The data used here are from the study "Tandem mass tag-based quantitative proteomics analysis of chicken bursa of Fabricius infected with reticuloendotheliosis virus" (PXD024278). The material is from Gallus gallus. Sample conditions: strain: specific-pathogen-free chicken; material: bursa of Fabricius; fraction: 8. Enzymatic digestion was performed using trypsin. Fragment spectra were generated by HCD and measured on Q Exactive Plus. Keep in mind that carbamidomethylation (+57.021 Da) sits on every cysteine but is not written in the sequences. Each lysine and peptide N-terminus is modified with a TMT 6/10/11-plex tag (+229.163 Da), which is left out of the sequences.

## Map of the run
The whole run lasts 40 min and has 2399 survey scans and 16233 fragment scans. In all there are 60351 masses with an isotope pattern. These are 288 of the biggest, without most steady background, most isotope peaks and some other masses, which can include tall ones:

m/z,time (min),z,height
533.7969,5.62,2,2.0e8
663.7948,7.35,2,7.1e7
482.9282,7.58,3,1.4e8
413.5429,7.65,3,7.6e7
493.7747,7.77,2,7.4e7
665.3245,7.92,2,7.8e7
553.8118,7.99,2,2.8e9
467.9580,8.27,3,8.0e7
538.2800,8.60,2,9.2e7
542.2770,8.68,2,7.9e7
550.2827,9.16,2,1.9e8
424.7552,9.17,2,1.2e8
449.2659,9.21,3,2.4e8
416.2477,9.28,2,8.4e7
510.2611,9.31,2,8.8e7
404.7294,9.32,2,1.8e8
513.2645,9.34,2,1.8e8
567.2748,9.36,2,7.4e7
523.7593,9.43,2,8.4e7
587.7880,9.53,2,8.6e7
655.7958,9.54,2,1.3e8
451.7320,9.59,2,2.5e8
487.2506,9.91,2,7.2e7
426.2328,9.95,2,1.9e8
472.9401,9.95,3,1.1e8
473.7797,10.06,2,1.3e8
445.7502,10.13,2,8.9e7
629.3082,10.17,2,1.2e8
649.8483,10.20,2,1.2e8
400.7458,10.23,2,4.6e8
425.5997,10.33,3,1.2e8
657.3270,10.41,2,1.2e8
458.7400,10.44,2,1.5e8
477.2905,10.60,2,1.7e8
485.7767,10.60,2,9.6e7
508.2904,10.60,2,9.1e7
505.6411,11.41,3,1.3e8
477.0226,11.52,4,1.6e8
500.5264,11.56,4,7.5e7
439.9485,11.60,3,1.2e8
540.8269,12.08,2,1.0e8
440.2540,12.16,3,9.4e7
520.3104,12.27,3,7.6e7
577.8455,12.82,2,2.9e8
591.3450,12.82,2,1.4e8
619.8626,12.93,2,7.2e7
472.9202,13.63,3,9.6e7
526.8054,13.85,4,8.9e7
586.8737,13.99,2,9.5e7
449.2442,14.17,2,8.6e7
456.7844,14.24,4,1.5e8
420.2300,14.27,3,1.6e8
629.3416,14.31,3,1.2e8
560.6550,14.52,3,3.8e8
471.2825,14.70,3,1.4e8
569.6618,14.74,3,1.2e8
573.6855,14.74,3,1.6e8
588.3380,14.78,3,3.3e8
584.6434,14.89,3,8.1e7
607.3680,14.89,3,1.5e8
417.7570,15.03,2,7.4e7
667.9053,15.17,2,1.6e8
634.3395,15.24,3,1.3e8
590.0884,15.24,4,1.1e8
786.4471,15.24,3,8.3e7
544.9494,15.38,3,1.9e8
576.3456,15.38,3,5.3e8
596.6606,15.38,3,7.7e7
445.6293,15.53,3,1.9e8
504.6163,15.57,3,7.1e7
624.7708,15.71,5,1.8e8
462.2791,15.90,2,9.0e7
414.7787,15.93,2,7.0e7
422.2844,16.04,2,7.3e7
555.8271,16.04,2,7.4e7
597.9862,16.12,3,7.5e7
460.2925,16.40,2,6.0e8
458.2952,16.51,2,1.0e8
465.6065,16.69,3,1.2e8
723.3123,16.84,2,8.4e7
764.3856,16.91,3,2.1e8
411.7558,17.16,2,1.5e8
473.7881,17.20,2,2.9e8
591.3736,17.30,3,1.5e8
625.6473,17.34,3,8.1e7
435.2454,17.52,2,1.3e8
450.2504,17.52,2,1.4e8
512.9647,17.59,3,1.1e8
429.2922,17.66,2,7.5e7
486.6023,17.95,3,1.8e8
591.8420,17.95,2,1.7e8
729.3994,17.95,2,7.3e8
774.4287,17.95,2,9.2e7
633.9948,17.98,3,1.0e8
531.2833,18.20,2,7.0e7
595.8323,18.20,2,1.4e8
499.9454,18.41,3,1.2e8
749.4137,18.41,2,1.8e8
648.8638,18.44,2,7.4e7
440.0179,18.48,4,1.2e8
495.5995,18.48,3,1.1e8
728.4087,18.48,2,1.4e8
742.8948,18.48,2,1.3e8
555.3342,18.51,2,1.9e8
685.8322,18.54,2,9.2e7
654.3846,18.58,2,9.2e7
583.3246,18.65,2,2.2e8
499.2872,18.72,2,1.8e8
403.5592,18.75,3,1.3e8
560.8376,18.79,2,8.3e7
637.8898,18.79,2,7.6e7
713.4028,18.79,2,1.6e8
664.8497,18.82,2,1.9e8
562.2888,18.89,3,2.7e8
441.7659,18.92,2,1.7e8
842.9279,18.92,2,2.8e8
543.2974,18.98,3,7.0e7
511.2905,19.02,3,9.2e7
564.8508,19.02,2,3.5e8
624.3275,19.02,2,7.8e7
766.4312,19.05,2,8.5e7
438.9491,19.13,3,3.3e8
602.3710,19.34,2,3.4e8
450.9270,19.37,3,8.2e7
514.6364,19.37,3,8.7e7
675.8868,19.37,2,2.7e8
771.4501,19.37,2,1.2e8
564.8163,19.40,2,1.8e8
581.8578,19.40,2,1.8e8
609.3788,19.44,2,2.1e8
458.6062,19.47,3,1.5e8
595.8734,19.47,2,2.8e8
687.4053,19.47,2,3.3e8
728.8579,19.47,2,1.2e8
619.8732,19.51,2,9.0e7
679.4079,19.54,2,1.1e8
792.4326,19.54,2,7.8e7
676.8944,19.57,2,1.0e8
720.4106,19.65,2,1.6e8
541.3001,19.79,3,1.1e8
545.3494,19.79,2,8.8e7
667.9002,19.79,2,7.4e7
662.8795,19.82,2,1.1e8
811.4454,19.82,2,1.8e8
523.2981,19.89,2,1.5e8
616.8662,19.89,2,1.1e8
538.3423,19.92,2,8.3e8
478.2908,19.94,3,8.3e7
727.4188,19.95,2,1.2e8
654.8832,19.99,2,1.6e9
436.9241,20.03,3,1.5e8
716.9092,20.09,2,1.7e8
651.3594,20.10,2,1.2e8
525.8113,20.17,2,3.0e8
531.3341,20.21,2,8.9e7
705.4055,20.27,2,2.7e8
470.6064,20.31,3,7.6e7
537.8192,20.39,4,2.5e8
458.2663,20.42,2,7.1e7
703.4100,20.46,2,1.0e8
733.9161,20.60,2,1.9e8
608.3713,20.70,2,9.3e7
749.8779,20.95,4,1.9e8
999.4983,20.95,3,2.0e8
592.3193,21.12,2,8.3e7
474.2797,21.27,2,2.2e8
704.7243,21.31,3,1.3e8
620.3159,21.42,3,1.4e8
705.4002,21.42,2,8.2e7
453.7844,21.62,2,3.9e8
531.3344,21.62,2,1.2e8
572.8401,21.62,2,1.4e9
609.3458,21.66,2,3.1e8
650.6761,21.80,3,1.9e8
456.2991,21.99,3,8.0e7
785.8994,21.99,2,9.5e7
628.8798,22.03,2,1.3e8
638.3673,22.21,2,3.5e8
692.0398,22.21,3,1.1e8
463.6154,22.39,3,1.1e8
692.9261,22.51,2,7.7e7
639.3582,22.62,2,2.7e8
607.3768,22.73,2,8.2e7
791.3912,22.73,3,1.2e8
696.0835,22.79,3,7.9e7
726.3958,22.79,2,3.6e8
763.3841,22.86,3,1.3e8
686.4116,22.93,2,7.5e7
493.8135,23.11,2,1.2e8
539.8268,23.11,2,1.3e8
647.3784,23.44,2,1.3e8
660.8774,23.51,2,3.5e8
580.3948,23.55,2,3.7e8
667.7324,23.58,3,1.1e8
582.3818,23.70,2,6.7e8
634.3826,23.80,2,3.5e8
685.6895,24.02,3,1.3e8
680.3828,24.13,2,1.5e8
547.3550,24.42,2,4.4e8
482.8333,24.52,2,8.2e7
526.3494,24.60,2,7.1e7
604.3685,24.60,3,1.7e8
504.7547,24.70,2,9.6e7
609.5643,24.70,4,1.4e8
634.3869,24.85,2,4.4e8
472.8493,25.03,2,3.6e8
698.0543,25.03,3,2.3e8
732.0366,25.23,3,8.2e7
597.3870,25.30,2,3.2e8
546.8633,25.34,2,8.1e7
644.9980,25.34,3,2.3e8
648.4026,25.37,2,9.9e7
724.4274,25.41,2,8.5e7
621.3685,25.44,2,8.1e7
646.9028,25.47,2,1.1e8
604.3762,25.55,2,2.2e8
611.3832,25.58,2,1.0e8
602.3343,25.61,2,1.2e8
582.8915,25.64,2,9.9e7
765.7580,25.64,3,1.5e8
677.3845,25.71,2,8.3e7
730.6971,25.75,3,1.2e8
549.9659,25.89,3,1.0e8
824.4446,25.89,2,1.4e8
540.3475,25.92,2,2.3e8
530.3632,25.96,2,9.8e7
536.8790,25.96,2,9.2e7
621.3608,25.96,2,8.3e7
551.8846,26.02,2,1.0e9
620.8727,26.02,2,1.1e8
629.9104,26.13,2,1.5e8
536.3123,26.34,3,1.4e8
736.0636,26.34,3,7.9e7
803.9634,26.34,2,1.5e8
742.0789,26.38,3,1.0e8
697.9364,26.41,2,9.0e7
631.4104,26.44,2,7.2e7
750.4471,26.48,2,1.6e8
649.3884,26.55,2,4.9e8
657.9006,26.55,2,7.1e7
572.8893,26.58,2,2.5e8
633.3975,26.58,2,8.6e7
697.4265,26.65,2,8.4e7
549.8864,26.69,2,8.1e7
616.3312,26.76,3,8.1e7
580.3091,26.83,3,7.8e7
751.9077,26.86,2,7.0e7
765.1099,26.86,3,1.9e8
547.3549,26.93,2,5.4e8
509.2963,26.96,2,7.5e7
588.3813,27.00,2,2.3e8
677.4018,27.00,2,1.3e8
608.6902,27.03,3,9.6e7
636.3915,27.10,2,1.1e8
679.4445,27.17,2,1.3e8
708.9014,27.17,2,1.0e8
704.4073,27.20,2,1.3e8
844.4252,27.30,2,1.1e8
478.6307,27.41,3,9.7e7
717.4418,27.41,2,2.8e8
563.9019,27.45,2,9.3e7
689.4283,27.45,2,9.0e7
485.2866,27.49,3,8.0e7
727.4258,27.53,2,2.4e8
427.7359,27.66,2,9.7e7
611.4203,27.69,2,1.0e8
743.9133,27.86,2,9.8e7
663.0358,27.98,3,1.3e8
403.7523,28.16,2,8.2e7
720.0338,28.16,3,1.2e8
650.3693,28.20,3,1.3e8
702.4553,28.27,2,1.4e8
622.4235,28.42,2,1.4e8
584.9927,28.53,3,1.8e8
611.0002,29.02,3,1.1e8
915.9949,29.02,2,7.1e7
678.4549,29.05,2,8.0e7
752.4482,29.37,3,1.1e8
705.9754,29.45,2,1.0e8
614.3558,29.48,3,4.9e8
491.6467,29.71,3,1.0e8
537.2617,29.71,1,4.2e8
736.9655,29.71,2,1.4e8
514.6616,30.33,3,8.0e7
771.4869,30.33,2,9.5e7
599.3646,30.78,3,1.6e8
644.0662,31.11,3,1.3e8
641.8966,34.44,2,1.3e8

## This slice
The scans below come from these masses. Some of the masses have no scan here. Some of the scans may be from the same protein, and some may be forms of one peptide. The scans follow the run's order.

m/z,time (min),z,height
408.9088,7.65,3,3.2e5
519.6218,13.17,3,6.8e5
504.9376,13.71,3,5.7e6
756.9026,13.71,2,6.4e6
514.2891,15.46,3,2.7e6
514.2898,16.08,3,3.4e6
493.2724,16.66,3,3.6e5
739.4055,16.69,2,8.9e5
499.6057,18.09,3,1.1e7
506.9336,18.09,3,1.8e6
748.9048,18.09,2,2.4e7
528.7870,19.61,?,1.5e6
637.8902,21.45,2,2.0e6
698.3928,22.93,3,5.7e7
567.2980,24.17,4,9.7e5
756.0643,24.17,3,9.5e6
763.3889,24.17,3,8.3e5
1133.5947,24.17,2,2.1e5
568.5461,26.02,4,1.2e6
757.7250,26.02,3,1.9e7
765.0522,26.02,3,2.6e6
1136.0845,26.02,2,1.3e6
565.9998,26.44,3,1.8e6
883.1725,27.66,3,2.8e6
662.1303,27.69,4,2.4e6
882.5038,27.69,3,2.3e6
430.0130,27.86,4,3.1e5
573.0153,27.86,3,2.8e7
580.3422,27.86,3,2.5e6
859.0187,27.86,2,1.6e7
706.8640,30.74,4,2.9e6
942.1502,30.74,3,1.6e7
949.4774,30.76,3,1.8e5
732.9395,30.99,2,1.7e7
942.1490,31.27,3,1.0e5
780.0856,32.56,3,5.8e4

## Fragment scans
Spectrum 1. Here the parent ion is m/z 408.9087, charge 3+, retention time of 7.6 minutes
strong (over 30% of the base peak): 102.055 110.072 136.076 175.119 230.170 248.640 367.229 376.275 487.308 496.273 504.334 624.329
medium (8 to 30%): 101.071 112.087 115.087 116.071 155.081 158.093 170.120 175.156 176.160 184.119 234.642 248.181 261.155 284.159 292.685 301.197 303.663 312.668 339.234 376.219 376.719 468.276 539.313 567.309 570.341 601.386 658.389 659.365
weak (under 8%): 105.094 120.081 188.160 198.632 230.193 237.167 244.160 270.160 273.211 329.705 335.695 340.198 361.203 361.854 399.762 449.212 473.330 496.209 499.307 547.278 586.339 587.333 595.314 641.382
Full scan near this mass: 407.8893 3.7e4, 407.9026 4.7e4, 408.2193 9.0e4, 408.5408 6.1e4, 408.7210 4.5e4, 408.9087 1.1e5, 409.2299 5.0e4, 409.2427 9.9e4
Annotation: 101.071 is Q immonium | 102.055 is E immonium | 110.072 is H immonium | 155.081 is GP internal | 184.119 is b1++ | 230.170 is intact tag | 244.160 is y2-NH3++ | 248.640 is b2++ | 284.159 is b3++ | 292.685 is y3-NH3++ | 301.197 is y3++ | 303.663 is b4-H2O++ | 312.668 is b4++ | 329.705 is y4++ | 339.234 is a1 | 367.229 is b1 | 376.275 is y1 | 468.276 is a2 | 487.308 is y2-NH3 | 496.273 is b2 | 504.334 is y2 | 539.313 is a3 | 567.309 is b3 | 601.386 is y3 | 624.329 is b4 | 641.382 is y4-NH3
Candidate: HEAGPQK
Assignment confidence: very strong

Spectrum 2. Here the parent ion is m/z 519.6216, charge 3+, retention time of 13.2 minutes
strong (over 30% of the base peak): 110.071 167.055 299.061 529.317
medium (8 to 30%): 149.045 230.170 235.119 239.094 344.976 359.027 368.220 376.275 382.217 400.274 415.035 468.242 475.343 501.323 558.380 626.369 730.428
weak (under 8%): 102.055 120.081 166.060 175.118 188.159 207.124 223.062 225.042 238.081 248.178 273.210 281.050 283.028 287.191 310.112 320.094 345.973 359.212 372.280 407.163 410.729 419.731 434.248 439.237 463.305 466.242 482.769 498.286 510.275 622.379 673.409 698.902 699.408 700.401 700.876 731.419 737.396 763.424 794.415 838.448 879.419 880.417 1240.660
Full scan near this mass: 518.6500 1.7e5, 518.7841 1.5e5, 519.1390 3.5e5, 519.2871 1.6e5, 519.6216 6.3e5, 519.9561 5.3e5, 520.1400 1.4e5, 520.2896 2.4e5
Annotation: 102.055 is E immonium | 110.071 is H immonium | 230.170 is intact tag | 287.191 is b1 | 310.112 is HGN(+0.98) internal | 372.280 is a2 | 376.275 is y1 | 382.217 is b5++ | 400.274 is b2 | 407.163 is PHGN(+0.98) internal | 410.729 is b6++ | 434.248 is y6-CH4SO++ | 466.242 is y6++ | 468.242 is b7++ | 475.343 is y2 | 498.286 is precursor-CH4SO+++ | 501.323 is a3 | 529.317 is b3 | 558.380 is y3-CH4SO | 622.379 is y3 | 626.369 is b4 | 673.409 is y4-CH4SO | 730.428 is y5-CH4SO | 763.424 is b5
Candidate: GIEPHGN(+0.98)M(+15.99)VK
Assignment confidence: very strong

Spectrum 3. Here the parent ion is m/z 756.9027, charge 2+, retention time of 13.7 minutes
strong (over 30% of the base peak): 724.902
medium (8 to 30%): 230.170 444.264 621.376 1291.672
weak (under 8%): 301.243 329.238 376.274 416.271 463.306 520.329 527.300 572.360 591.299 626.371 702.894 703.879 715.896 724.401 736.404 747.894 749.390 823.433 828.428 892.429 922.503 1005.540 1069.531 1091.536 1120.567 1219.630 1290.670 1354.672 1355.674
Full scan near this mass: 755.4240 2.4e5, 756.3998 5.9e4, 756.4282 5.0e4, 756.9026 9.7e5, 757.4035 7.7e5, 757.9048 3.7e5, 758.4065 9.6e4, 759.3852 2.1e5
Annotation: 230.170 is intact tag | 301.243 is a1 | 329.238 is b1 | 376.274 is y1 | 416.271 is a2 | 444.264 is b2 | 463.306 is y2 | 520.329 is y3 | 527.300 is b3-CH4SO | 591.299 is b3 | 621.376 is y4 | 626.371 is b4-CH4SO | 724.902 is precursor-CH4SO++ | 736.404 is y5 | 747.894 is precursor-H2O++ | 823.433 is y6 | 828.428 is b6-CH4SO | 892.429 is b6 | 922.503 is y7 | 1005.540 is y8-CH4SO | 1069.531 is y8 | 1120.567 is y9-CH4SO
Candidate: VDM(+15.99)VSDTGSK
Assignment confidence: very strong

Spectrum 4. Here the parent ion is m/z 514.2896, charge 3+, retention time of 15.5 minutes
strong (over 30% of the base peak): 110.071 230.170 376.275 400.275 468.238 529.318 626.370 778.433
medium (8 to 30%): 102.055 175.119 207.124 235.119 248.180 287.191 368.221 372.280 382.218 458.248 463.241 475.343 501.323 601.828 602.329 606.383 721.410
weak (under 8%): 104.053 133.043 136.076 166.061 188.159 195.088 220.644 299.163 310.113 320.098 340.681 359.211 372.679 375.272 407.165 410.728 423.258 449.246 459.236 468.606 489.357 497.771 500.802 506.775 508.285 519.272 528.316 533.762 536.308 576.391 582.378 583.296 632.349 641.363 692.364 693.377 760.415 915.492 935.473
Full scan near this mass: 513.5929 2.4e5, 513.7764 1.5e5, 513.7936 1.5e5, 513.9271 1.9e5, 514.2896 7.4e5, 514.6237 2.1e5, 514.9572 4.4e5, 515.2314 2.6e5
Compared with scan 2, this peptide measures about 16.00 Da lighter. Shared peaks include scan 2's b2, b3, b4, b5++, b6++, b7++, y1 and y2. Moved by the same mass, divided by the ion's charge: scan 2's y3 to 606.383, y6++ to 458.248.
Annotation: 102.055 is E immonium | 104.053 is M immonium | 110.071 is H immonium | 195.088 is HG internal | 207.124 is PH-CO internal | 230.170 is intact tag | 235.119 is PH internal | 287.191 is b1 | 310.113 is HGN(+0.98) internal | 372.280 is a2 | 376.275 is y1 | 382.218 is b5++ | 400.275 is b2 | 407.165 is PHGN(+0.98) internal | 410.728 is b6++ | 458.248 is y6++ | 459.236 is b7-H2O++ | 468.238 is b7++ | 475.343 is y2 | 501.323 is a3 | 506.775 is y7++ | 508.285 is precursor-H2O+++ | 529.318 is b3 | 533.762 is b8++ | 583.296 is b9++ | 606.383 is y3 | 626.370 is b4 | 721.410 is y4 | 778.433 is y5 | 915.492 is y6 | 935.473 is b7
Candidate: GIEPHGN(+0.98)MVK
Assignment confidence: very strong

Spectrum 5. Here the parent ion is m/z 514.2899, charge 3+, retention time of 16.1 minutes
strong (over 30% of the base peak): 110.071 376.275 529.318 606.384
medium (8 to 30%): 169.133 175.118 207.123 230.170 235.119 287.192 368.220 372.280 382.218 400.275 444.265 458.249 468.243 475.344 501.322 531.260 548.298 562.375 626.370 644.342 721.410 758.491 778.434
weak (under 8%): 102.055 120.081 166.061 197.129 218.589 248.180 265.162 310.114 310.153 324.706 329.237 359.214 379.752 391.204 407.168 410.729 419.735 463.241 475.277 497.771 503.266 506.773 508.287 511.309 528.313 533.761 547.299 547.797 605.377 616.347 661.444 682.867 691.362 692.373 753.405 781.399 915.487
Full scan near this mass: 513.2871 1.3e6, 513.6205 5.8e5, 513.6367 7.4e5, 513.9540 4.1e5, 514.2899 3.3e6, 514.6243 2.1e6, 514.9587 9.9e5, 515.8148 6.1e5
Same precursor as scan 4. Recurring here: scan 4's y1, y2, y3, y4, y5, y6, y6++ and y7++.
Annotation: 102.055 is E immonium | 110.071 is H immonium | 207.123 is PH-CO internal | 230.170 is intact tag | 235.119 is PH internal | 287.192 is b1 | 310.114 is HGN(+0.98) internal | 372.280 is a2 | 376.275 is y1 | 382.218 is b5++ | 400.275 is b2 | 407.168 is PHGN(+0.98) internal | 410.729 is b6++ | 458.249 is y6++ | 468.243 is b7++ | 475.344 is y2 | 501.322 is a3 | 506.773 is y7++ | 508.287 is precursor-H2O+++ | 511.309 is b3-H2O | 529.318 is b3 | 533.761 is b8++ | 606.384 is y3 | 626.370 is b4 | 721.410 is y4 | 778.434 is y5 | 915.487 is y6
Candidate: GIEPHGN(+0.98)MVK
Assignment confidence: very strong

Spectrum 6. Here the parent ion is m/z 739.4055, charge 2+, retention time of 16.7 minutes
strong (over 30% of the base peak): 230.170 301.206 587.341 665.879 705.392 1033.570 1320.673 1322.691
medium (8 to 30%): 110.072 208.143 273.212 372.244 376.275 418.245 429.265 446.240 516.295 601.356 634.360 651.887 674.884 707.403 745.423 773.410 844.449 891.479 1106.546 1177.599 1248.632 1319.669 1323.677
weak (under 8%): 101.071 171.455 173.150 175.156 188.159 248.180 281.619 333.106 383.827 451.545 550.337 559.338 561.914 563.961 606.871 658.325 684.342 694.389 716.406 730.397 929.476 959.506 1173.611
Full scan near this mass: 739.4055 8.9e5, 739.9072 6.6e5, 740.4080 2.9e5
Annotation: 230.170 is intact tag | 273.212 is a1 | 301.206 is b1 | 372.244 is b2 | 429.265 is b3 | 446.240 is y5++ | 516.295 is b4 | 559.338 is a5 | 587.341 is b5 | 601.356 is b8++ | 634.360 is y3 | 665.879 is b9++ | 705.392 is y4 | 730.397 is precursor-H2O++ | 773.410 is b6 | 844.449 is b7 | 891.479 is y5 | 1177.599 is y9
Candidate: AAGSAWAKEE
Assignment confidence: very strong

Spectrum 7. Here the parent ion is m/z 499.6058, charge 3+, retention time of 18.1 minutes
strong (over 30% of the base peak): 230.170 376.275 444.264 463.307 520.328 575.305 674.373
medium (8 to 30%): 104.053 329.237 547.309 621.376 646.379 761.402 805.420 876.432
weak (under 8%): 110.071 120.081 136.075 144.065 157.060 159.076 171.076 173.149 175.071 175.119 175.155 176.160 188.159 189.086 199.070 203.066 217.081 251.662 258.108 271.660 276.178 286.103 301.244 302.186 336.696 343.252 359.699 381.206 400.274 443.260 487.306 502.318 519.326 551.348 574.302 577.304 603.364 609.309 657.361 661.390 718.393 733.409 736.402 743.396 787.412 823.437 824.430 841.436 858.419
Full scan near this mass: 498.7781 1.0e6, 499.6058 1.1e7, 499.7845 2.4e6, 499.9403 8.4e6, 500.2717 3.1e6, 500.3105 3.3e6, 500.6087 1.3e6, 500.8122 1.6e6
Against scan 3, this peptide measures about 16.00 Da lighter. Shared peaks include that scan's b1, b2, y1, y2, y3, y4, y5 and y6. Moved by the same mass: scan 3's b3 to 575.305, b6 to 876.432.
Annotation: 104.053 is M immonium | 159.076 is TG internal | 175.071 is SD-CO internal | 189.086 is DT-CO internal | 199.070 is DT-H2O internal | 203.066 is SD internal | 217.081 is DT internal | 230.170 is intact tag | 251.662 is y3-H2O++ | 301.244 is a1 | 302.186 is y4-H2O++ | 329.237 is b1 | 359.699 is y5-H2O++ | 376.275 is y1 | 444.264 is b2 | 463.307 is y2 | 502.318 is y3-H2O | 520.328 is y3 | 547.309 is a3 | 575.305 is b3 | 603.364 is y4-H2O | 621.376 is y4 | 646.379 is a4 | 674.373 is b4 | 718.393 is y5-H2O | 733.409 is a5 | 736.402 is y5 | 743.396 is b5-H2O | 761.402 is b5 | 805.420 is y6-H2O | 823.437 is y6 | 858.419 is b6-H2O | 876.432 is b6
Candidate: VDMVSDTGSK
Assignment confidence: very strong

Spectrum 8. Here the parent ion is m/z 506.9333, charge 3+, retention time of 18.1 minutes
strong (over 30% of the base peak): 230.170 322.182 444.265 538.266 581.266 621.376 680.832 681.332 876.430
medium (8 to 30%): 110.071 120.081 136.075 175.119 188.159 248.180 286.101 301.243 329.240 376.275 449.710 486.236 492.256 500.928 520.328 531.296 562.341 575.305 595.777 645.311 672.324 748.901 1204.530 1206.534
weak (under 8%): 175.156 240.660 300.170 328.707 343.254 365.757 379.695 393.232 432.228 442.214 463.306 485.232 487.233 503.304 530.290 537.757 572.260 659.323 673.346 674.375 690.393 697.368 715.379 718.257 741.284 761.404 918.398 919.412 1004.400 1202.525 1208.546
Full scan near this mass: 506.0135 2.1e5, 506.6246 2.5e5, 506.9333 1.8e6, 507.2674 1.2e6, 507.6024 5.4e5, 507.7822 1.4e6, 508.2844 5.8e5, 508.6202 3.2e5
Relative to scan 7, this peptide measures about 21.98 Da heavier. The peaks in common include scan 7's b2, b3, b4, b5, y1, y2, y3 and y4.
Annotation: 230.170 is intact tag | 301.243 is a1 | 329.240 is b1 | 376.275 is y1 | 379.695 is y5++ | 444.265 is b2 | 463.306 is y2 | 500.928 is precursor-H2O+++ | 503.304 is y3-NH3 | 520.328 is y3 | 538.266 is y8++ | 575.305 is b3 | 595.777 is y9++ | 621.376 is y4 | 674.375 is b4 | 761.404 is b5
Candidate: VDMVSDTGSK with a sodium ion in place of a proton (+21.982 Da) (unlocalised)
Assignment confidence: strong

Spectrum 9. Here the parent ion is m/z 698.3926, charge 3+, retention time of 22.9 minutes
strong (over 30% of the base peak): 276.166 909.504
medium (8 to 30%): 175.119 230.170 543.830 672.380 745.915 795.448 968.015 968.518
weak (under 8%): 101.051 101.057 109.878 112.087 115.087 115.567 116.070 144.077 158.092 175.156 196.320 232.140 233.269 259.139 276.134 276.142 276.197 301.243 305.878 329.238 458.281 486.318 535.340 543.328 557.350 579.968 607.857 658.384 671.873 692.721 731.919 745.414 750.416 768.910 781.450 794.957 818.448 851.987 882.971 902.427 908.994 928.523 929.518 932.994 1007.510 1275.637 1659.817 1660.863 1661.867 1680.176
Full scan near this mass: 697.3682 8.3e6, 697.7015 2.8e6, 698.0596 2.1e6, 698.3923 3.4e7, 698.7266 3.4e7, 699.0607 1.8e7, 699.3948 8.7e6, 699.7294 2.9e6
Annotation: 112.087 is R-NH3 immonium | 158.092 is y1-NH3 | 175.119 is y1 | 230.170 is intact tag | 259.139 is y2-NH3 | 276.166 is y2 | 301.243 is a1 | 329.238 is b1 | 458.281 is b2 | 486.318 is b5++ | 543.830 is b6++ | 557.350 is b3 | 607.857 is b7++ | 672.380 is b8++ | 692.721 is precursor-NH3+++ | 745.915 is b9++ | 750.416 is y6 | 768.910 is y11++ | 795.448 is b10++ | 818.448 is y12++ | 851.987 is b11++ | 882.971 is y13++ | 909.504 is b12++ | 1007.510 is y8
Candidate: VEVGKDQEFVIDTR
Assignment confidence: very strong

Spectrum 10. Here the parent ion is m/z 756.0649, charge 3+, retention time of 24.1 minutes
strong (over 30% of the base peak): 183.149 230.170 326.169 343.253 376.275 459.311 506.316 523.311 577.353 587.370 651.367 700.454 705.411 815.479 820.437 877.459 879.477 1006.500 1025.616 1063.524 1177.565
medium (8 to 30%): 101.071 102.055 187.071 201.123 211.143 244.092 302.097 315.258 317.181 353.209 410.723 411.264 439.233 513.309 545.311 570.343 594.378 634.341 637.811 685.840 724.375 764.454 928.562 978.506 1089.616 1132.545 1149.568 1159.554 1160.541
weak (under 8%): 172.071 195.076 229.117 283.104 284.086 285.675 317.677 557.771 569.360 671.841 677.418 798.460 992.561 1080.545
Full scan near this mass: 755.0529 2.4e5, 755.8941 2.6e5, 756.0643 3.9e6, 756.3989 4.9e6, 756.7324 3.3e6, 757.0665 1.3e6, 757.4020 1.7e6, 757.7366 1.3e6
Annotation: 101.071 is Q immonium | 102.055 is E immonium | 172.071 is GN internal | 183.149 is PI-CO internal | 187.071 is GE internal | 201.123 is ID-CO internal | 211.143 is PI internal | 229.117 is ID internal | 230.170 is intact tag | 244.092 is QD internal | 284.086 is DGE-H2O internal | 302.097 is DGE internal | 315.258 is a1 | 317.677 is y3-NH3++ | 326.169 is PID internal | 343.253 is b1 | 376.275 is y1 | 459.311 is y2-CH4SO | 506.316 is b2 | 513.309 is y7-CH4SO++ | 523.311 is y2 | 545.311 is y7++ | 577.353 is b3 | 587.370 is y3-CH4SO | 634.341 is y3-NH3 | 651.367 is y3 | 677.418 is a4 | 700.454 is y4-CH4SO | 705.411 is b4 | 764.454 is y4 | 815.479 is y5-CH4SO | 820.437 is b5 | 877.459 is b6 | 879.477 is y5 | 928.562 is y6-CH4SO | 978.506 is a7 | 992.561 is y6 | 1006.500 is b7 | 1025.616 is y7-CH4SO | 1063.524 is b8 | 1089.616 is y7 | 1149.568 is a9 | 1159.554 is b9-H2O | 1160.541 is b9-NH3 | 1177.565 is b9
Candidate: IYAQDGEGNPIDIQM(+15.99)K
Assignment confidence: very strong

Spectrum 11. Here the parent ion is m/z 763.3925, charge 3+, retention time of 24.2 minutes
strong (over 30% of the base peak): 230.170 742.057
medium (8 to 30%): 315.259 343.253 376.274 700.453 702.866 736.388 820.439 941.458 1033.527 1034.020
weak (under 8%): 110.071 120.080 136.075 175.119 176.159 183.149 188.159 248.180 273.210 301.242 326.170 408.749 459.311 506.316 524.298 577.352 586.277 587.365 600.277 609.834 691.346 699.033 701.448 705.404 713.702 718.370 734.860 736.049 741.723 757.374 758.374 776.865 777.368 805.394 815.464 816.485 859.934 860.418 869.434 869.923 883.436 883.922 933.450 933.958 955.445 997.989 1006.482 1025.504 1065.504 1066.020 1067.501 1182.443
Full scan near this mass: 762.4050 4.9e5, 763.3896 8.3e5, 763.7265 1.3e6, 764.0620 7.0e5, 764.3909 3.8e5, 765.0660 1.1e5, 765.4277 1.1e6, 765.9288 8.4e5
Annotation: 136.075 is Y immonium | 230.170 is intact tag | 315.259 is a1 | 343.253 is b1 | 376.274 is y1 | 459.311 is y2-CH4SO | 506.316 is b2 | 577.352 is b3 | 587.365 is y3-CH4SO | 700.453 is y4-CH4SO | 702.866 is y11-CH4SO++ | 705.404 is b4 | 734.860 is y11++ | 742.057 is precursor-CH4SO+++ | 820.439 is b5 | 1067.501 is b8-H2O
Candidate: IYAQDGEGNPIDIQM(+15.99)K and a sodium ion in place of a proton (+21.982 Da), position not fixed by the fragments
Assignment confidence: weak

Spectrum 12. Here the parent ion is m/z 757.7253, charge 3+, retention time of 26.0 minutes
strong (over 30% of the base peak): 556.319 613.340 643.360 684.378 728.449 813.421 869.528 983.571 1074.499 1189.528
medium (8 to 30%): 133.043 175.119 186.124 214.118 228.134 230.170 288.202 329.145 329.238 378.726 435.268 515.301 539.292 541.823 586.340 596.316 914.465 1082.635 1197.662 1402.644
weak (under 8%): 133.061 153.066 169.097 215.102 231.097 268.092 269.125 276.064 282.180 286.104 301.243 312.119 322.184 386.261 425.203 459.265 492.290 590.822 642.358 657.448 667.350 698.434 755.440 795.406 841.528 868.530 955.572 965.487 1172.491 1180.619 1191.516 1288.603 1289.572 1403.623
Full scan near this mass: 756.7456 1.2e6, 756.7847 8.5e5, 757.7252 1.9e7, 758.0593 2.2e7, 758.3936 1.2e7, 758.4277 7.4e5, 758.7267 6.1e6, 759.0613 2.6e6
Annotation: 133.043 is C(cam) immonium | 175.119 is y1 | 186.124 is NV-CO internal | 214.118 is NV internal | 215.102 is VD internal | 228.134 is LN internal | 230.170 is intact tag | 231.097 is TE internal | 269.125 is PGN internal | 276.064 is DC internal | 288.202 is y2 | 301.243 is a1 | 329.145 is NVD internal | 329.238 is b1 | 386.261 is b2 | 459.265 is y4 | 515.301 is b3 | 539.292 is y5-NH3 | 556.319 is y5 | 586.340 is b4 | 596.316 is y6-NH3 | 613.340 is y6 | 643.360 is b5 | 667.350 is y7-NH3 | 684.378 is y7 | 795.406 is y8-H2O | 813.421 is y8 | 841.528 is a7 | 869.528 is b7 | 914.465 is y9 | 955.572 is a8 | 983.571 is b8 | 1074.499 is y10 | 1082.635 is b9 | 1172.491 is y11-NH3 | 1189.528 is y11 | 1197.662 is b10 | 1288.603 is y12 | 1402.644 is y13
Candidate: VGEAGLLNVDCTEAGPGNLR
Assignment confidence: very strong

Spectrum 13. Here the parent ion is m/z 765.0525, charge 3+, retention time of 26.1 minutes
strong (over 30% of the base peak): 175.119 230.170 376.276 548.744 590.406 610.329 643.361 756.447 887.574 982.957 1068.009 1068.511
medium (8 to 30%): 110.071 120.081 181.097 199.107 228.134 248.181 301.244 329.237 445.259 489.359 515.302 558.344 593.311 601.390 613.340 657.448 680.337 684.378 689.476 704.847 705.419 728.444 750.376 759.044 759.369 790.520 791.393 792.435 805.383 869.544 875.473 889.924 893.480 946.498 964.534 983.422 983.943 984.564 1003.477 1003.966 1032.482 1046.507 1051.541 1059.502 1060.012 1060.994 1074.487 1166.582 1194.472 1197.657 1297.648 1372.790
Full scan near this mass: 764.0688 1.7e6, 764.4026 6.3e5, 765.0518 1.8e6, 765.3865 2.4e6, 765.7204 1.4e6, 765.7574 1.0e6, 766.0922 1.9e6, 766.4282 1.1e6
Annotation: no assignments
Candidate: no confident match

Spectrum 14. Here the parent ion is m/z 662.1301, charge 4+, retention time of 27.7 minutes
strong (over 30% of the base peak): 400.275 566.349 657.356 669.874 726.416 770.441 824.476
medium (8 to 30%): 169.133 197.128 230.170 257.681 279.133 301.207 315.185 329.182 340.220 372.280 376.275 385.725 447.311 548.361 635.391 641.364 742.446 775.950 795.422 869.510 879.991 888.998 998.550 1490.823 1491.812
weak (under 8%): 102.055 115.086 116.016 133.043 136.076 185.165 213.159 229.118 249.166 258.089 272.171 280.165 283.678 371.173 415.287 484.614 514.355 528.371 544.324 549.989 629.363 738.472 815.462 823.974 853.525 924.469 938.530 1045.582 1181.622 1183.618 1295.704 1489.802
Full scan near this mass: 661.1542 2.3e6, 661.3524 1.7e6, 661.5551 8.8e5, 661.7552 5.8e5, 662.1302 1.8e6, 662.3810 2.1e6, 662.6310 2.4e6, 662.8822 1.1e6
Annotation: 102.055 is E immonium | 133.043 is C(cam) immonium | 169.133 is VP-CO internal | 185.165 is LV-CO internal | 197.128 is VP internal | 213.159 is LV internal | 229.118 is VE internal | 230.170 is intact tag | 258.089 is PC internal | 301.207 is b1 | 371.173 is PCL internal | 372.280 is a2 | 376.275 is y1 | 400.275 is b2 | 415.287 is GK internal | 447.311 is y2 | 484.614 is y9+++ | 528.371 is LGK internal | 544.324 is GKE internal | 548.361 is y3 | 549.989 is y11+++ | 629.363 is a4 | 635.391 is y4 | 641.364 is y7++ | 657.356 is b4 | 669.874 is y8++ | 726.416 is y9++ | 742.446 is a5 | 770.441 is b5 | 775.950 is y10++ | 795.422 is y5 | 824.476 is y11++ | 869.510 is b6 | 879.991 is y12-H2O++ | 888.998 is y12++ | 924.469 is y6 | 938.530 is y13++ | 998.550 is b7
Candidate: AVPCLVEPVLGKECSTAK
Assignment confidence: very strong

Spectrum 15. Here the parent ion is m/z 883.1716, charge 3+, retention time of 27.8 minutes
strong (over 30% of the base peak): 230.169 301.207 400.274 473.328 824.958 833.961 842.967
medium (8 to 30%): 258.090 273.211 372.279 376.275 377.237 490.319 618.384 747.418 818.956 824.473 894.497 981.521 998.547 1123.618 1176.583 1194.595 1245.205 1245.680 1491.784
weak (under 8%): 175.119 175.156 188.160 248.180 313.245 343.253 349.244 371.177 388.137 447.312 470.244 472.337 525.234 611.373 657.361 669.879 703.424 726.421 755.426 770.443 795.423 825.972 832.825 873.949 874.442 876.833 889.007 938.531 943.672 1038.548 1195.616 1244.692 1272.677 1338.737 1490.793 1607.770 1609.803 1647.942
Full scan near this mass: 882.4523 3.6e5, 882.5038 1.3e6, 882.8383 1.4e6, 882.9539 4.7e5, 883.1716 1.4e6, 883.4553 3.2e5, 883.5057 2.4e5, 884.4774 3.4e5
Annotation: 230.169 is intact tag | 273.211 is a1 | 301.207 is b1 | 371.177 is PCL internal | 372.279 is a2 | 376.275 is y1 | 400.274 is b2 | 447.312 is y2 | 470.244 is VPCL internal | 657.361 is b4 | 669.879 is y8++ | 726.421 is y9++ | 770.443 is b5 | 795.423 is y5 | 824.473 is y11++ | 876.833 is precursor-NH3+++ | 889.007 is y12++ | 938.531 is y13++ | 998.547 is b7 | 1123.618 is y16++ | 1338.737 is y8 | 1647.942 is y11
Candidate: AVPCLVEPVLGKECSTAK picked at isotope +2
Assignment confidence: very strong

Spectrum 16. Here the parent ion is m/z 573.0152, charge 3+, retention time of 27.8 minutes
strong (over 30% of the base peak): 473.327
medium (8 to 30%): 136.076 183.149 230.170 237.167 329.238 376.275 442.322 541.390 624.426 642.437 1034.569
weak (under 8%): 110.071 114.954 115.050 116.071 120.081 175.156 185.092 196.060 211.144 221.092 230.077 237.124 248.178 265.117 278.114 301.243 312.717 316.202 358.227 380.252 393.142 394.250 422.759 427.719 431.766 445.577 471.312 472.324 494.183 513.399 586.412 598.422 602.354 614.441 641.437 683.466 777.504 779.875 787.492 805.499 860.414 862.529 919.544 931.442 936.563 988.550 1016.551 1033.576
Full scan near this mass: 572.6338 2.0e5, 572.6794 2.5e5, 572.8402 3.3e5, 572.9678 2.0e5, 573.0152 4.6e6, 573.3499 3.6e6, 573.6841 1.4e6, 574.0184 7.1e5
Annotation: 115.050 is GG internal | 136.076 is Y immonium | 183.149 is PI-CO internal | 211.144 is PI internal | 221.092 is YG internal | 230.077 is GGD internal | 230.170 is intact tag | 237.124 is TY-CO internal | 237.167 is y2++ | 265.117 is TY internal | 278.114 is YGG internal | 301.243 is a1 | 329.238 is b1 | 376.275 is y1 | 393.142 is YGGD internal | 442.322 is b2 | 473.327 is y2 | 513.399 is a3 | 541.390 is b3 | 586.412 is y3 | 614.441 is a4 | 624.426 is b4-H2O | 642.437 is b4 | 683.466 is y4 | 777.504 is a5 | 787.492 is b5-H2O | 805.499 is b5 | 862.529 is b6 | 919.544 is b7 | 1016.551 is b8-H2O | 1034.569 is b8
Candidate: VLVTYGGDPIPK
Assignment confidence: very strong

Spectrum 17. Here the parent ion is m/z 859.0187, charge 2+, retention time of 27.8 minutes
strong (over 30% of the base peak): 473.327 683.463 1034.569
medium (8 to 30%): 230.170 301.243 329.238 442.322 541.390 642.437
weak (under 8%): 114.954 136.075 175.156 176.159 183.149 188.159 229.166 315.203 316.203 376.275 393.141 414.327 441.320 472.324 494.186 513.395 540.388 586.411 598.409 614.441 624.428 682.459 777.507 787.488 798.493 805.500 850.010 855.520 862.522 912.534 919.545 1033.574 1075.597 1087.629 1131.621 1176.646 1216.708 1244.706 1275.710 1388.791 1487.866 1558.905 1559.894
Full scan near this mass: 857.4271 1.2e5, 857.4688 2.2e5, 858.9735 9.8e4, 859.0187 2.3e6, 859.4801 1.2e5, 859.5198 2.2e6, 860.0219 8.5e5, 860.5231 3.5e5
The same neutral mass as scan 16, at another charge and at about the same time. Recurring here: that scan's b5, b6, b7, b8, y1, y2, y3 and y4.
Annotation: 136.075 is Y immonium | 230.170 is intact tag | 301.243 is a1 | 329.238 is b1 | 376.275 is y1 | 393.141 is YGGD internal | 414.327 is a2 | 442.322 is b2 | 473.327 is y2 | 513.395 is a3 | 541.390 is b3 | 586.411 is y3 | 614.441 is a4 | 624.428 is b4-H2O | 642.437 is b4 | 683.463 is y4 | 777.507 is a5 | 787.488 is b5-H2O | 798.493 is y5 | 805.500 is b5 | 850.010 is precursor-H2O++ | 855.520 is y6 | 862.522 is b6 | 912.534 is y7 | 919.545 is b7 | 1034.569 is b8 | 1075.597 is y8 | 1131.621 is b9 | 1176.646 is y9 | 1216.708 is a10 | 1244.706 is b10 | 1275.710 is y10 | 1388.791 is y11
Candidate: VLVTYGGDPIPK
Assignment confidence: very strong

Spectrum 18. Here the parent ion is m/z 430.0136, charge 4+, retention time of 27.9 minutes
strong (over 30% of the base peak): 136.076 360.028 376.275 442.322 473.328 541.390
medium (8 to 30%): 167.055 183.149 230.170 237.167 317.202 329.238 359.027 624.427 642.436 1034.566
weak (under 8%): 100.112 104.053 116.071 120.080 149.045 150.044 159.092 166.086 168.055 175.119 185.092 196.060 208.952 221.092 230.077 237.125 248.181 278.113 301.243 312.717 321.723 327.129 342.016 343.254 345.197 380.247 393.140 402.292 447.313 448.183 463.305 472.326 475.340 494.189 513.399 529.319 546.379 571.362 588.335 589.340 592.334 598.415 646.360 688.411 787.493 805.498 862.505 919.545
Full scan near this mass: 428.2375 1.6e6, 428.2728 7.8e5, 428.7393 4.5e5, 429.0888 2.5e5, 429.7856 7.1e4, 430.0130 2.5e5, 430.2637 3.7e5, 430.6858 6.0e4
The same neutral mass as scan 16, in a different charge state and at about the same time. Recurring here: scan 16's b3, b4, b5, b7, b8, y1, y2 and y2++.
Annotation: 136.076 is Y immonium | 221.092 is YG internal | 230.077 is GGD internal | 230.170 is intact tag | 237.167 is y2++ | 278.113 is YGG internal | 301.243 is a1 | 327.129 is GGDP internal | 329.238 is b1 | 376.275 is y1 | 393.140 is YGGD internal | 442.322 is b2 | 473.328 is y2 | 513.399 is a3 | 541.390 is b3 | 624.427 is b4-H2O | 642.436 is b4 | 787.493 is b5-H2O | 805.498 is b5 | 919.545 is b7 | 1034.566 is b8
Candidate: VLVTYGGDPIPK
Assignment confidence: very strong

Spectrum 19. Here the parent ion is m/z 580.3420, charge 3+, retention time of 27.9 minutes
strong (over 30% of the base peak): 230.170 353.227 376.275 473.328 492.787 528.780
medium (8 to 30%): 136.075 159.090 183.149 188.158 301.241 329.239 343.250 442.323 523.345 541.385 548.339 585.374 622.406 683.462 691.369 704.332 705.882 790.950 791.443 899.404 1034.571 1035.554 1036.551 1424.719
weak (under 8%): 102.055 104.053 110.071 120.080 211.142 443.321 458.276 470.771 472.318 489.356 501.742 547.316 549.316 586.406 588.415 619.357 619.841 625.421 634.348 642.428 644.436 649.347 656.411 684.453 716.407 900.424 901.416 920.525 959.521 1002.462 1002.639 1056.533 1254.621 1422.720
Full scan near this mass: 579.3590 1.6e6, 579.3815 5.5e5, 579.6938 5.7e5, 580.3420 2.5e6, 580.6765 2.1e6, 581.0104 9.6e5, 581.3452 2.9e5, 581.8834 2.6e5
Compared with scan 18, the neutral mass is about 21.98 Da heavier. The peaks in common include scan 18's b1, b2, b3, b4, y1 and y2. Shifted by that mass: scan 18's b8 to 1056.533.
Annotation: 136.075 is Y immonium | 230.170 is intact tag | 301.241 is a1 | 329.239 is b1 | 376.275 is y1 | 442.323 is b2 | 473.328 is y2 | 541.385 is b3 | 586.406 is y3 | 642.428 is b4 | 649.347 is y10++ | 683.462 is y4 | 705.882 is y11++ | 1056.533 is b8
Candidate: VLVTYGGDPIPK with a sodium ion in place of a proton (+21.982 Da) (unlocalised)
Assignment confidence: strong

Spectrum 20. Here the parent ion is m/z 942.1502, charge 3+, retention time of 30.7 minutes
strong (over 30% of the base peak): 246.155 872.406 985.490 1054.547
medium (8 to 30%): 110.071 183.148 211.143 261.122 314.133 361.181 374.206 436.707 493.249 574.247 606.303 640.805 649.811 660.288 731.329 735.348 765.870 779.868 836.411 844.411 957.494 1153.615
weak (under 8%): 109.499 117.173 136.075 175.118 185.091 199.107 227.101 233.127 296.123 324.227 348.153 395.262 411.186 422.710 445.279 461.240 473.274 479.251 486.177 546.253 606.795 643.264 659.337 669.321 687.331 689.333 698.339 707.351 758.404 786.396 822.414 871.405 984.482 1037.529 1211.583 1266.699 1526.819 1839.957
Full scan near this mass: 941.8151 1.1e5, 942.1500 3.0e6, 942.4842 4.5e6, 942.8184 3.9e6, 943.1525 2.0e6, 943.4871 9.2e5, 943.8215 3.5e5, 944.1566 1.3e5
Annotation: 110.071 is H immonium | 136.075 is Y immonium | 175.118 is y1 | 183.148 is IP-CO internal | 185.091 is SP internal | 199.107 is PE-CO internal | 211.143 is IP internal | 227.101 is PE internal | 233.127 is PY-CO internal | 246.155 is y2 | 261.122 is PY internal | 296.123 is PES-H2O internal | 314.133 is PES internal | 324.227 is PII internal | 348.153 is SPY internal | 361.181 is y3 | 374.206 is PYL internal | 395.262 is PIIA internal | 411.186 is PESP internal | 422.710 is y8++ | 436.707 is b5++ | 461.240 is SPYL internal | 473.274 is PYLV internal | 479.251 is y9++ | 486.177 is PSDDA internal | 493.249 is b6++ | 574.247 is PESPY internal | 606.303 is b3 | 640.805 is b9-H2O++ | 643.264 is y6-NH3 | 649.811 is b9++ | 660.288 is y6 | 687.331 is PESPYL internal | 689.333 is b10-H2O++ | 698.339 is b10++ | 707.351 is a4 | 731.329 is y7 | 735.348 is b4 | 779.868 is b11++ | 836.411 is b12++ | 844.411 is y8 | 872.406 is b5 | 957.494 is y9 | 985.490 is b6 | 1037.529 is y10-NH3 | 1054.547 is y10 | 1153.615 is y11 | 1211.583 is b8 | 1266.699 is y12 | 1526.819 is y14
Candidate: FNDEHIPESPYLVPIIAPSDDAR
Assignment confidence: very strong

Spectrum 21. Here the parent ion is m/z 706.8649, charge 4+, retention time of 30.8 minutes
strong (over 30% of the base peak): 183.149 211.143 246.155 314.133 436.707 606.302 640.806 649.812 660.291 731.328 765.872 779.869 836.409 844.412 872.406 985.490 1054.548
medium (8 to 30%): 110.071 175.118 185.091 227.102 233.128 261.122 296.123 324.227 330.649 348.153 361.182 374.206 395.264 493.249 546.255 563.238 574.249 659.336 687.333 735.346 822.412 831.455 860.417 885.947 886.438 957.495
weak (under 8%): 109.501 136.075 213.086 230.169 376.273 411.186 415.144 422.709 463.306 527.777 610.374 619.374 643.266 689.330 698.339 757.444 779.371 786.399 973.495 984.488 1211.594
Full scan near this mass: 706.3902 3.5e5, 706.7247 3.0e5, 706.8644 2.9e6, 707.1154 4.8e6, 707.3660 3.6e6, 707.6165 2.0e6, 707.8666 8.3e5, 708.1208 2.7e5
Same neutral mass as scan 20, in a different charge state and at about the same time. The peaks in common include scan 20's y2, y3, y6, y7, y8, y8++, y9 and y10.
Annotation: 110.071 is H immonium | 136.075 is Y immonium | 175.118 is y1 | 183.149 is IP-CO internal | 185.091 is SP internal | 211.143 is IP internal | 227.102 is PE internal | 230.169 is intact tag | 233.128 is PY-CO internal | 246.155 is y2 | 261.122 is PY internal | 296.123 is PES-H2O internal | 314.133 is PES internal | 324.227 is PII internal | 330.649 is y6++ | 348.153 is SPY internal | 361.182 is y3 | 374.206 is PYL internal | 395.264 is PIIA internal | 411.186 is PESP internal | 415.144 is PSDD internal | 422.709 is y8++ | 436.707 is b5++ | 493.249 is b6++ | 527.777 is y10++ | 563.238 is y5 | 574.249 is PESPY internal | 606.302 is b3 | 640.806 is b9-H2O++ | 643.266 is y6-NH3 | 649.812 is b9++ | 660.291 is y6 | 687.333 is PESPYL internal | 689.330 is b10-H2O++ | 698.339 is b10++ | 731.328 is y7 | 735.346 is b4 | 779.869 is b11++ | 836.409 is b12++ | 844.412 is y8 | 872.406 is b5 | 885.947 is b13++ | 957.495 is y9 | 985.490 is b6 | 1054.548 is y10 | 1211.594 is b8
Candidate: FNDEHIPESPYLVPIIAPSDDAR
Assignment confidence: very strong

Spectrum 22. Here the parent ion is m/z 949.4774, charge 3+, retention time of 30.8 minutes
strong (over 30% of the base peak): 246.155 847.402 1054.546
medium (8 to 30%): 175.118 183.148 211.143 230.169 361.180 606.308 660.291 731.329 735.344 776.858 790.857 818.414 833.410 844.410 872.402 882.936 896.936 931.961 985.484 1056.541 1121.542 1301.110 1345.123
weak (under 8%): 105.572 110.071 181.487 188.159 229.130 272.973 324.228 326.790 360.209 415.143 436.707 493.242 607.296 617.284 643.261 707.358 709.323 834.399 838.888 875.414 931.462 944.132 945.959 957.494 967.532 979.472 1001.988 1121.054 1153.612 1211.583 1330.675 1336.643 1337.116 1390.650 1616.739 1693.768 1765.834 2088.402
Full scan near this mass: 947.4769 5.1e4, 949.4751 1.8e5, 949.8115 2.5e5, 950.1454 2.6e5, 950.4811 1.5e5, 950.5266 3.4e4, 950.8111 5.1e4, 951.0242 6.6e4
Relative to scan 21, this peptide measures about 21.98 Da heavier. Shared peaks include that scan's y1, y2, y3, y6, y7, y8, y9 and y10. Shifted by that mass, divided by the ion's charge: scan 21's b10++ to 709.323, b11++ to 790.857, b12++ to 847.402, b13++ to 896.936.
Annotation: 110.071 is H immonium | 175.118 is y1 | 183.148 is IP-CO internal | 211.143 is IP internal | 229.130 is y2-NH3 | 230.169 is intact tag | 246.155 is y2 | 324.228 is PII internal | 361.180 is y3 | 415.143 is PSDD internal | 436.707 is b5++ | 493.242 is b6++ | 606.308 is b3 | 617.284 is b8++ | 643.261 is y6-NH3 | 660.291 is y6 | 709.323 is b10++ | 731.329 is y7 | 735.344 is b4 | 790.857 is b11++ | 838.888 is b12-NH3++ | 844.410 is y8 | 847.402 is b12++ | 872.402 is b5 | 882.936 is y16++ | 896.936 is b13++ | 931.462 is y17++ | 931.961 is y17++ isotope | 957.494 is y9 | 985.484 is b6 | 1001.988 is b15++ | 1054.546 is y10 | 1056.541 is y19++ | 1121.054 is y20++ | 1153.612 is y11 | 1301.110 is b21++ | 1336.643 is b22++ | 1693.768 is b12
Candidate: FNDEHIPESPYLVPIIAPSDDAR and a sodium ion in place of a proton (+21.982 Da), position not fixed by the fragments
Assignment confidence: strong

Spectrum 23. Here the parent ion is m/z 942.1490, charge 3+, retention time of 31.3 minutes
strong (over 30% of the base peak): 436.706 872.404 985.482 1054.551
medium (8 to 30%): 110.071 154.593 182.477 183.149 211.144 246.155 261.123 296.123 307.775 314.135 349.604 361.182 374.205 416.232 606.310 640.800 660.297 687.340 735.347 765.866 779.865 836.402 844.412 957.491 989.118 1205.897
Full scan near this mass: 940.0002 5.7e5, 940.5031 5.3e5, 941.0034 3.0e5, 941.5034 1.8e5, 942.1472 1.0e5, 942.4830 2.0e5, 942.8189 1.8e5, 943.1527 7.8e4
The same precursor as scan 20. Recurring here: scan 20's b11++, b12++, y2, y3, y6, y8, y9 and y10.
Annotation: 110.071 is H immonium | 183.149 is IP-CO internal | 211.144 is IP internal | 246.155 is y2 | 261.123 is PY internal | 296.123 is PES-H2O internal | 314.135 is PES internal | 361.182 is y3 | 374.205 is PYL internal | 436.706 is b5++ | 606.310 is b3 | 640.800 is b9-H2O++ | 660.297 is y6 | 735.347 is b4 | 779.865 is b11++ | 836.402 is b12++ | 844.412 is y8 | 872.404 is b5 | 957.491 is y9 | 985.482 is b6 | 1054.551 is y10
Candidate: FNDEHIPESPYLVPIIAPSDDAR
Assignment confidence: very strong

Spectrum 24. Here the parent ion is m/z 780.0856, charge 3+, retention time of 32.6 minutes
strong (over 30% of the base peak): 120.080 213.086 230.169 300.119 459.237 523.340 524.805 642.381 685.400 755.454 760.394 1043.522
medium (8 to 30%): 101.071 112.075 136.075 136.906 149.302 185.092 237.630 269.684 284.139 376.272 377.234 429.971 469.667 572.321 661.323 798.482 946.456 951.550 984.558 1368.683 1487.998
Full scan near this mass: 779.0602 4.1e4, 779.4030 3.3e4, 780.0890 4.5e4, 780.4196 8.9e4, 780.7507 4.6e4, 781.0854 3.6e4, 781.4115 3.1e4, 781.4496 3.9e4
Annotation: 101.071 is Q immonium | 120.080 is F immonium | 230.169 is intact tag | 300.119 is SPD internal | 377.234 is b1 | 642.381 is b4 | 661.323 is y5 | 755.454 is b5 | 760.394 is y6 | 946.456 is y7 | 1043.522 is y8 | 1368.683 is y11
Candidate: FPPALQSPDIPWVEQQTR
Assignment confidence: strong

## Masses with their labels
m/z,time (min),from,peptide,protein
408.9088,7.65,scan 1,HEAGPQK,FLNB
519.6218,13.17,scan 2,GIEPHGN(+0.98)M(+15.99)VK,FLNB
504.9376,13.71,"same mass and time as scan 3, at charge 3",VDM(+15.99)VSDTGSK,FLNB
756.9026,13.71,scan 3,VDM(+15.99)VSDTGSK,FLNB
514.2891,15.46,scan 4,GIEPHGN(+0.98)MVK,FLNB
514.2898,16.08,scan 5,GIEPHGN(+0.98)MVK,FLNB
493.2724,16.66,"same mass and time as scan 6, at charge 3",AAGSAWAKEE,YQAJDC
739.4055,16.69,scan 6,AAGSAWAKEE,YQAJDC
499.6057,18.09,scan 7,VDMVSDTGSK,FLNB
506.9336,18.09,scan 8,"VDMVSDTGSK and a sodium ion in place of a proton (+21.982 Da), position not fixed by the fragments",FLNB
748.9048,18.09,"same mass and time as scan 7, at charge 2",VDMVSDTGSK,FLNB
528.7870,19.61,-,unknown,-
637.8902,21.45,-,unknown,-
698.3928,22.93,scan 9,VEVGKDQEFVIDTR,FLNB
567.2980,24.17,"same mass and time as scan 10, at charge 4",IYAQDGEGNPIDIQM(+15.99)K,FLNB
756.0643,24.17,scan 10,IYAQDGEGNPIDIQM(+15.99)K,FLNB
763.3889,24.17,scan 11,"IYAQDGEGNPIDIQM(+15.99)K and a sodium ion in place of a proton (+21.982 Da), position not fixed by the fragments (only a guess)","FLNB, if the peptide is right"
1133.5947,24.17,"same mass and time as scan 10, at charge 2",IYAQDGEGNPIDIQM(+15.99)K,FLNB
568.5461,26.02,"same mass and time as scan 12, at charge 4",VGEAGLLNVDCTEAGPGNLR,FLNB
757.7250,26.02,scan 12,VGEAGLLNVDCTEAGPGNLR,FLNB
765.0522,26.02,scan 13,unknown,-
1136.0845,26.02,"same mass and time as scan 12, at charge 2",VGEAGLLNVDCTEAGPGNLR,FLNB
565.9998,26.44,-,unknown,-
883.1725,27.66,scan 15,AVPCLVEPVLGKECSTAK picked at isotope +2,FLNB
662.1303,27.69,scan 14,AVPCLVEPVLGKECSTAK,FLNB
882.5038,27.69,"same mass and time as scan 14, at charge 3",AVPCLVEPVLGKECSTAK,FLNB
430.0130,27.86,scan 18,VLVTYGGDPIPK,FLNB
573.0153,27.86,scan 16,VLVTYGGDPIPK,FLNB
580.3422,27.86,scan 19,VLVTYGGDPIPK with a sodium ion in place of a proton (+21.982 Da); the site is not settled,FLNB
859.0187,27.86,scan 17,VLVTYGGDPIPK,FLNB
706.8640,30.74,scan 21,FNDEHIPESPYLVPIIAPSDDAR,FLNB
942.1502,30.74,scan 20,FNDEHIPESPYLVPIIAPSDDAR,FLNB
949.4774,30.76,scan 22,"FNDEHIPESPYLVPIIAPSDDAR plus a sodium ion in place of a proton (+21.982 Da), site not determined",FLNB
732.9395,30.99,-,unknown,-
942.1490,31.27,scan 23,FNDEHIPESPYLVPIIAPSDDAR,FLNB
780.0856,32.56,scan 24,FPPALQSPDIPWVEQQTR,YQAJDC

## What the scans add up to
- Scans 1, 2, 3, 4, 5, 7, 8, 9, 10, 12, 14, 15, 16, 17, 18, 19, 20, 21, 22 and 23: 9 peptides of Filamin B (FLNB, A0A1D5NYG3). These scans cover residues 282-291, 564-570, 701-716, 939-950, 975-988, 1007-1024, 1167-1196 and 2316-2338 of its 2652 residues. Scan 11 may belong here too.
- Scans 6 and 24: 2 peptides of YqaJ viral recombinase domain-containing protein (YQAJDC, A0A8V0Z8F5). These scans cover residues 124-141 and 361-370 of its 370 residues.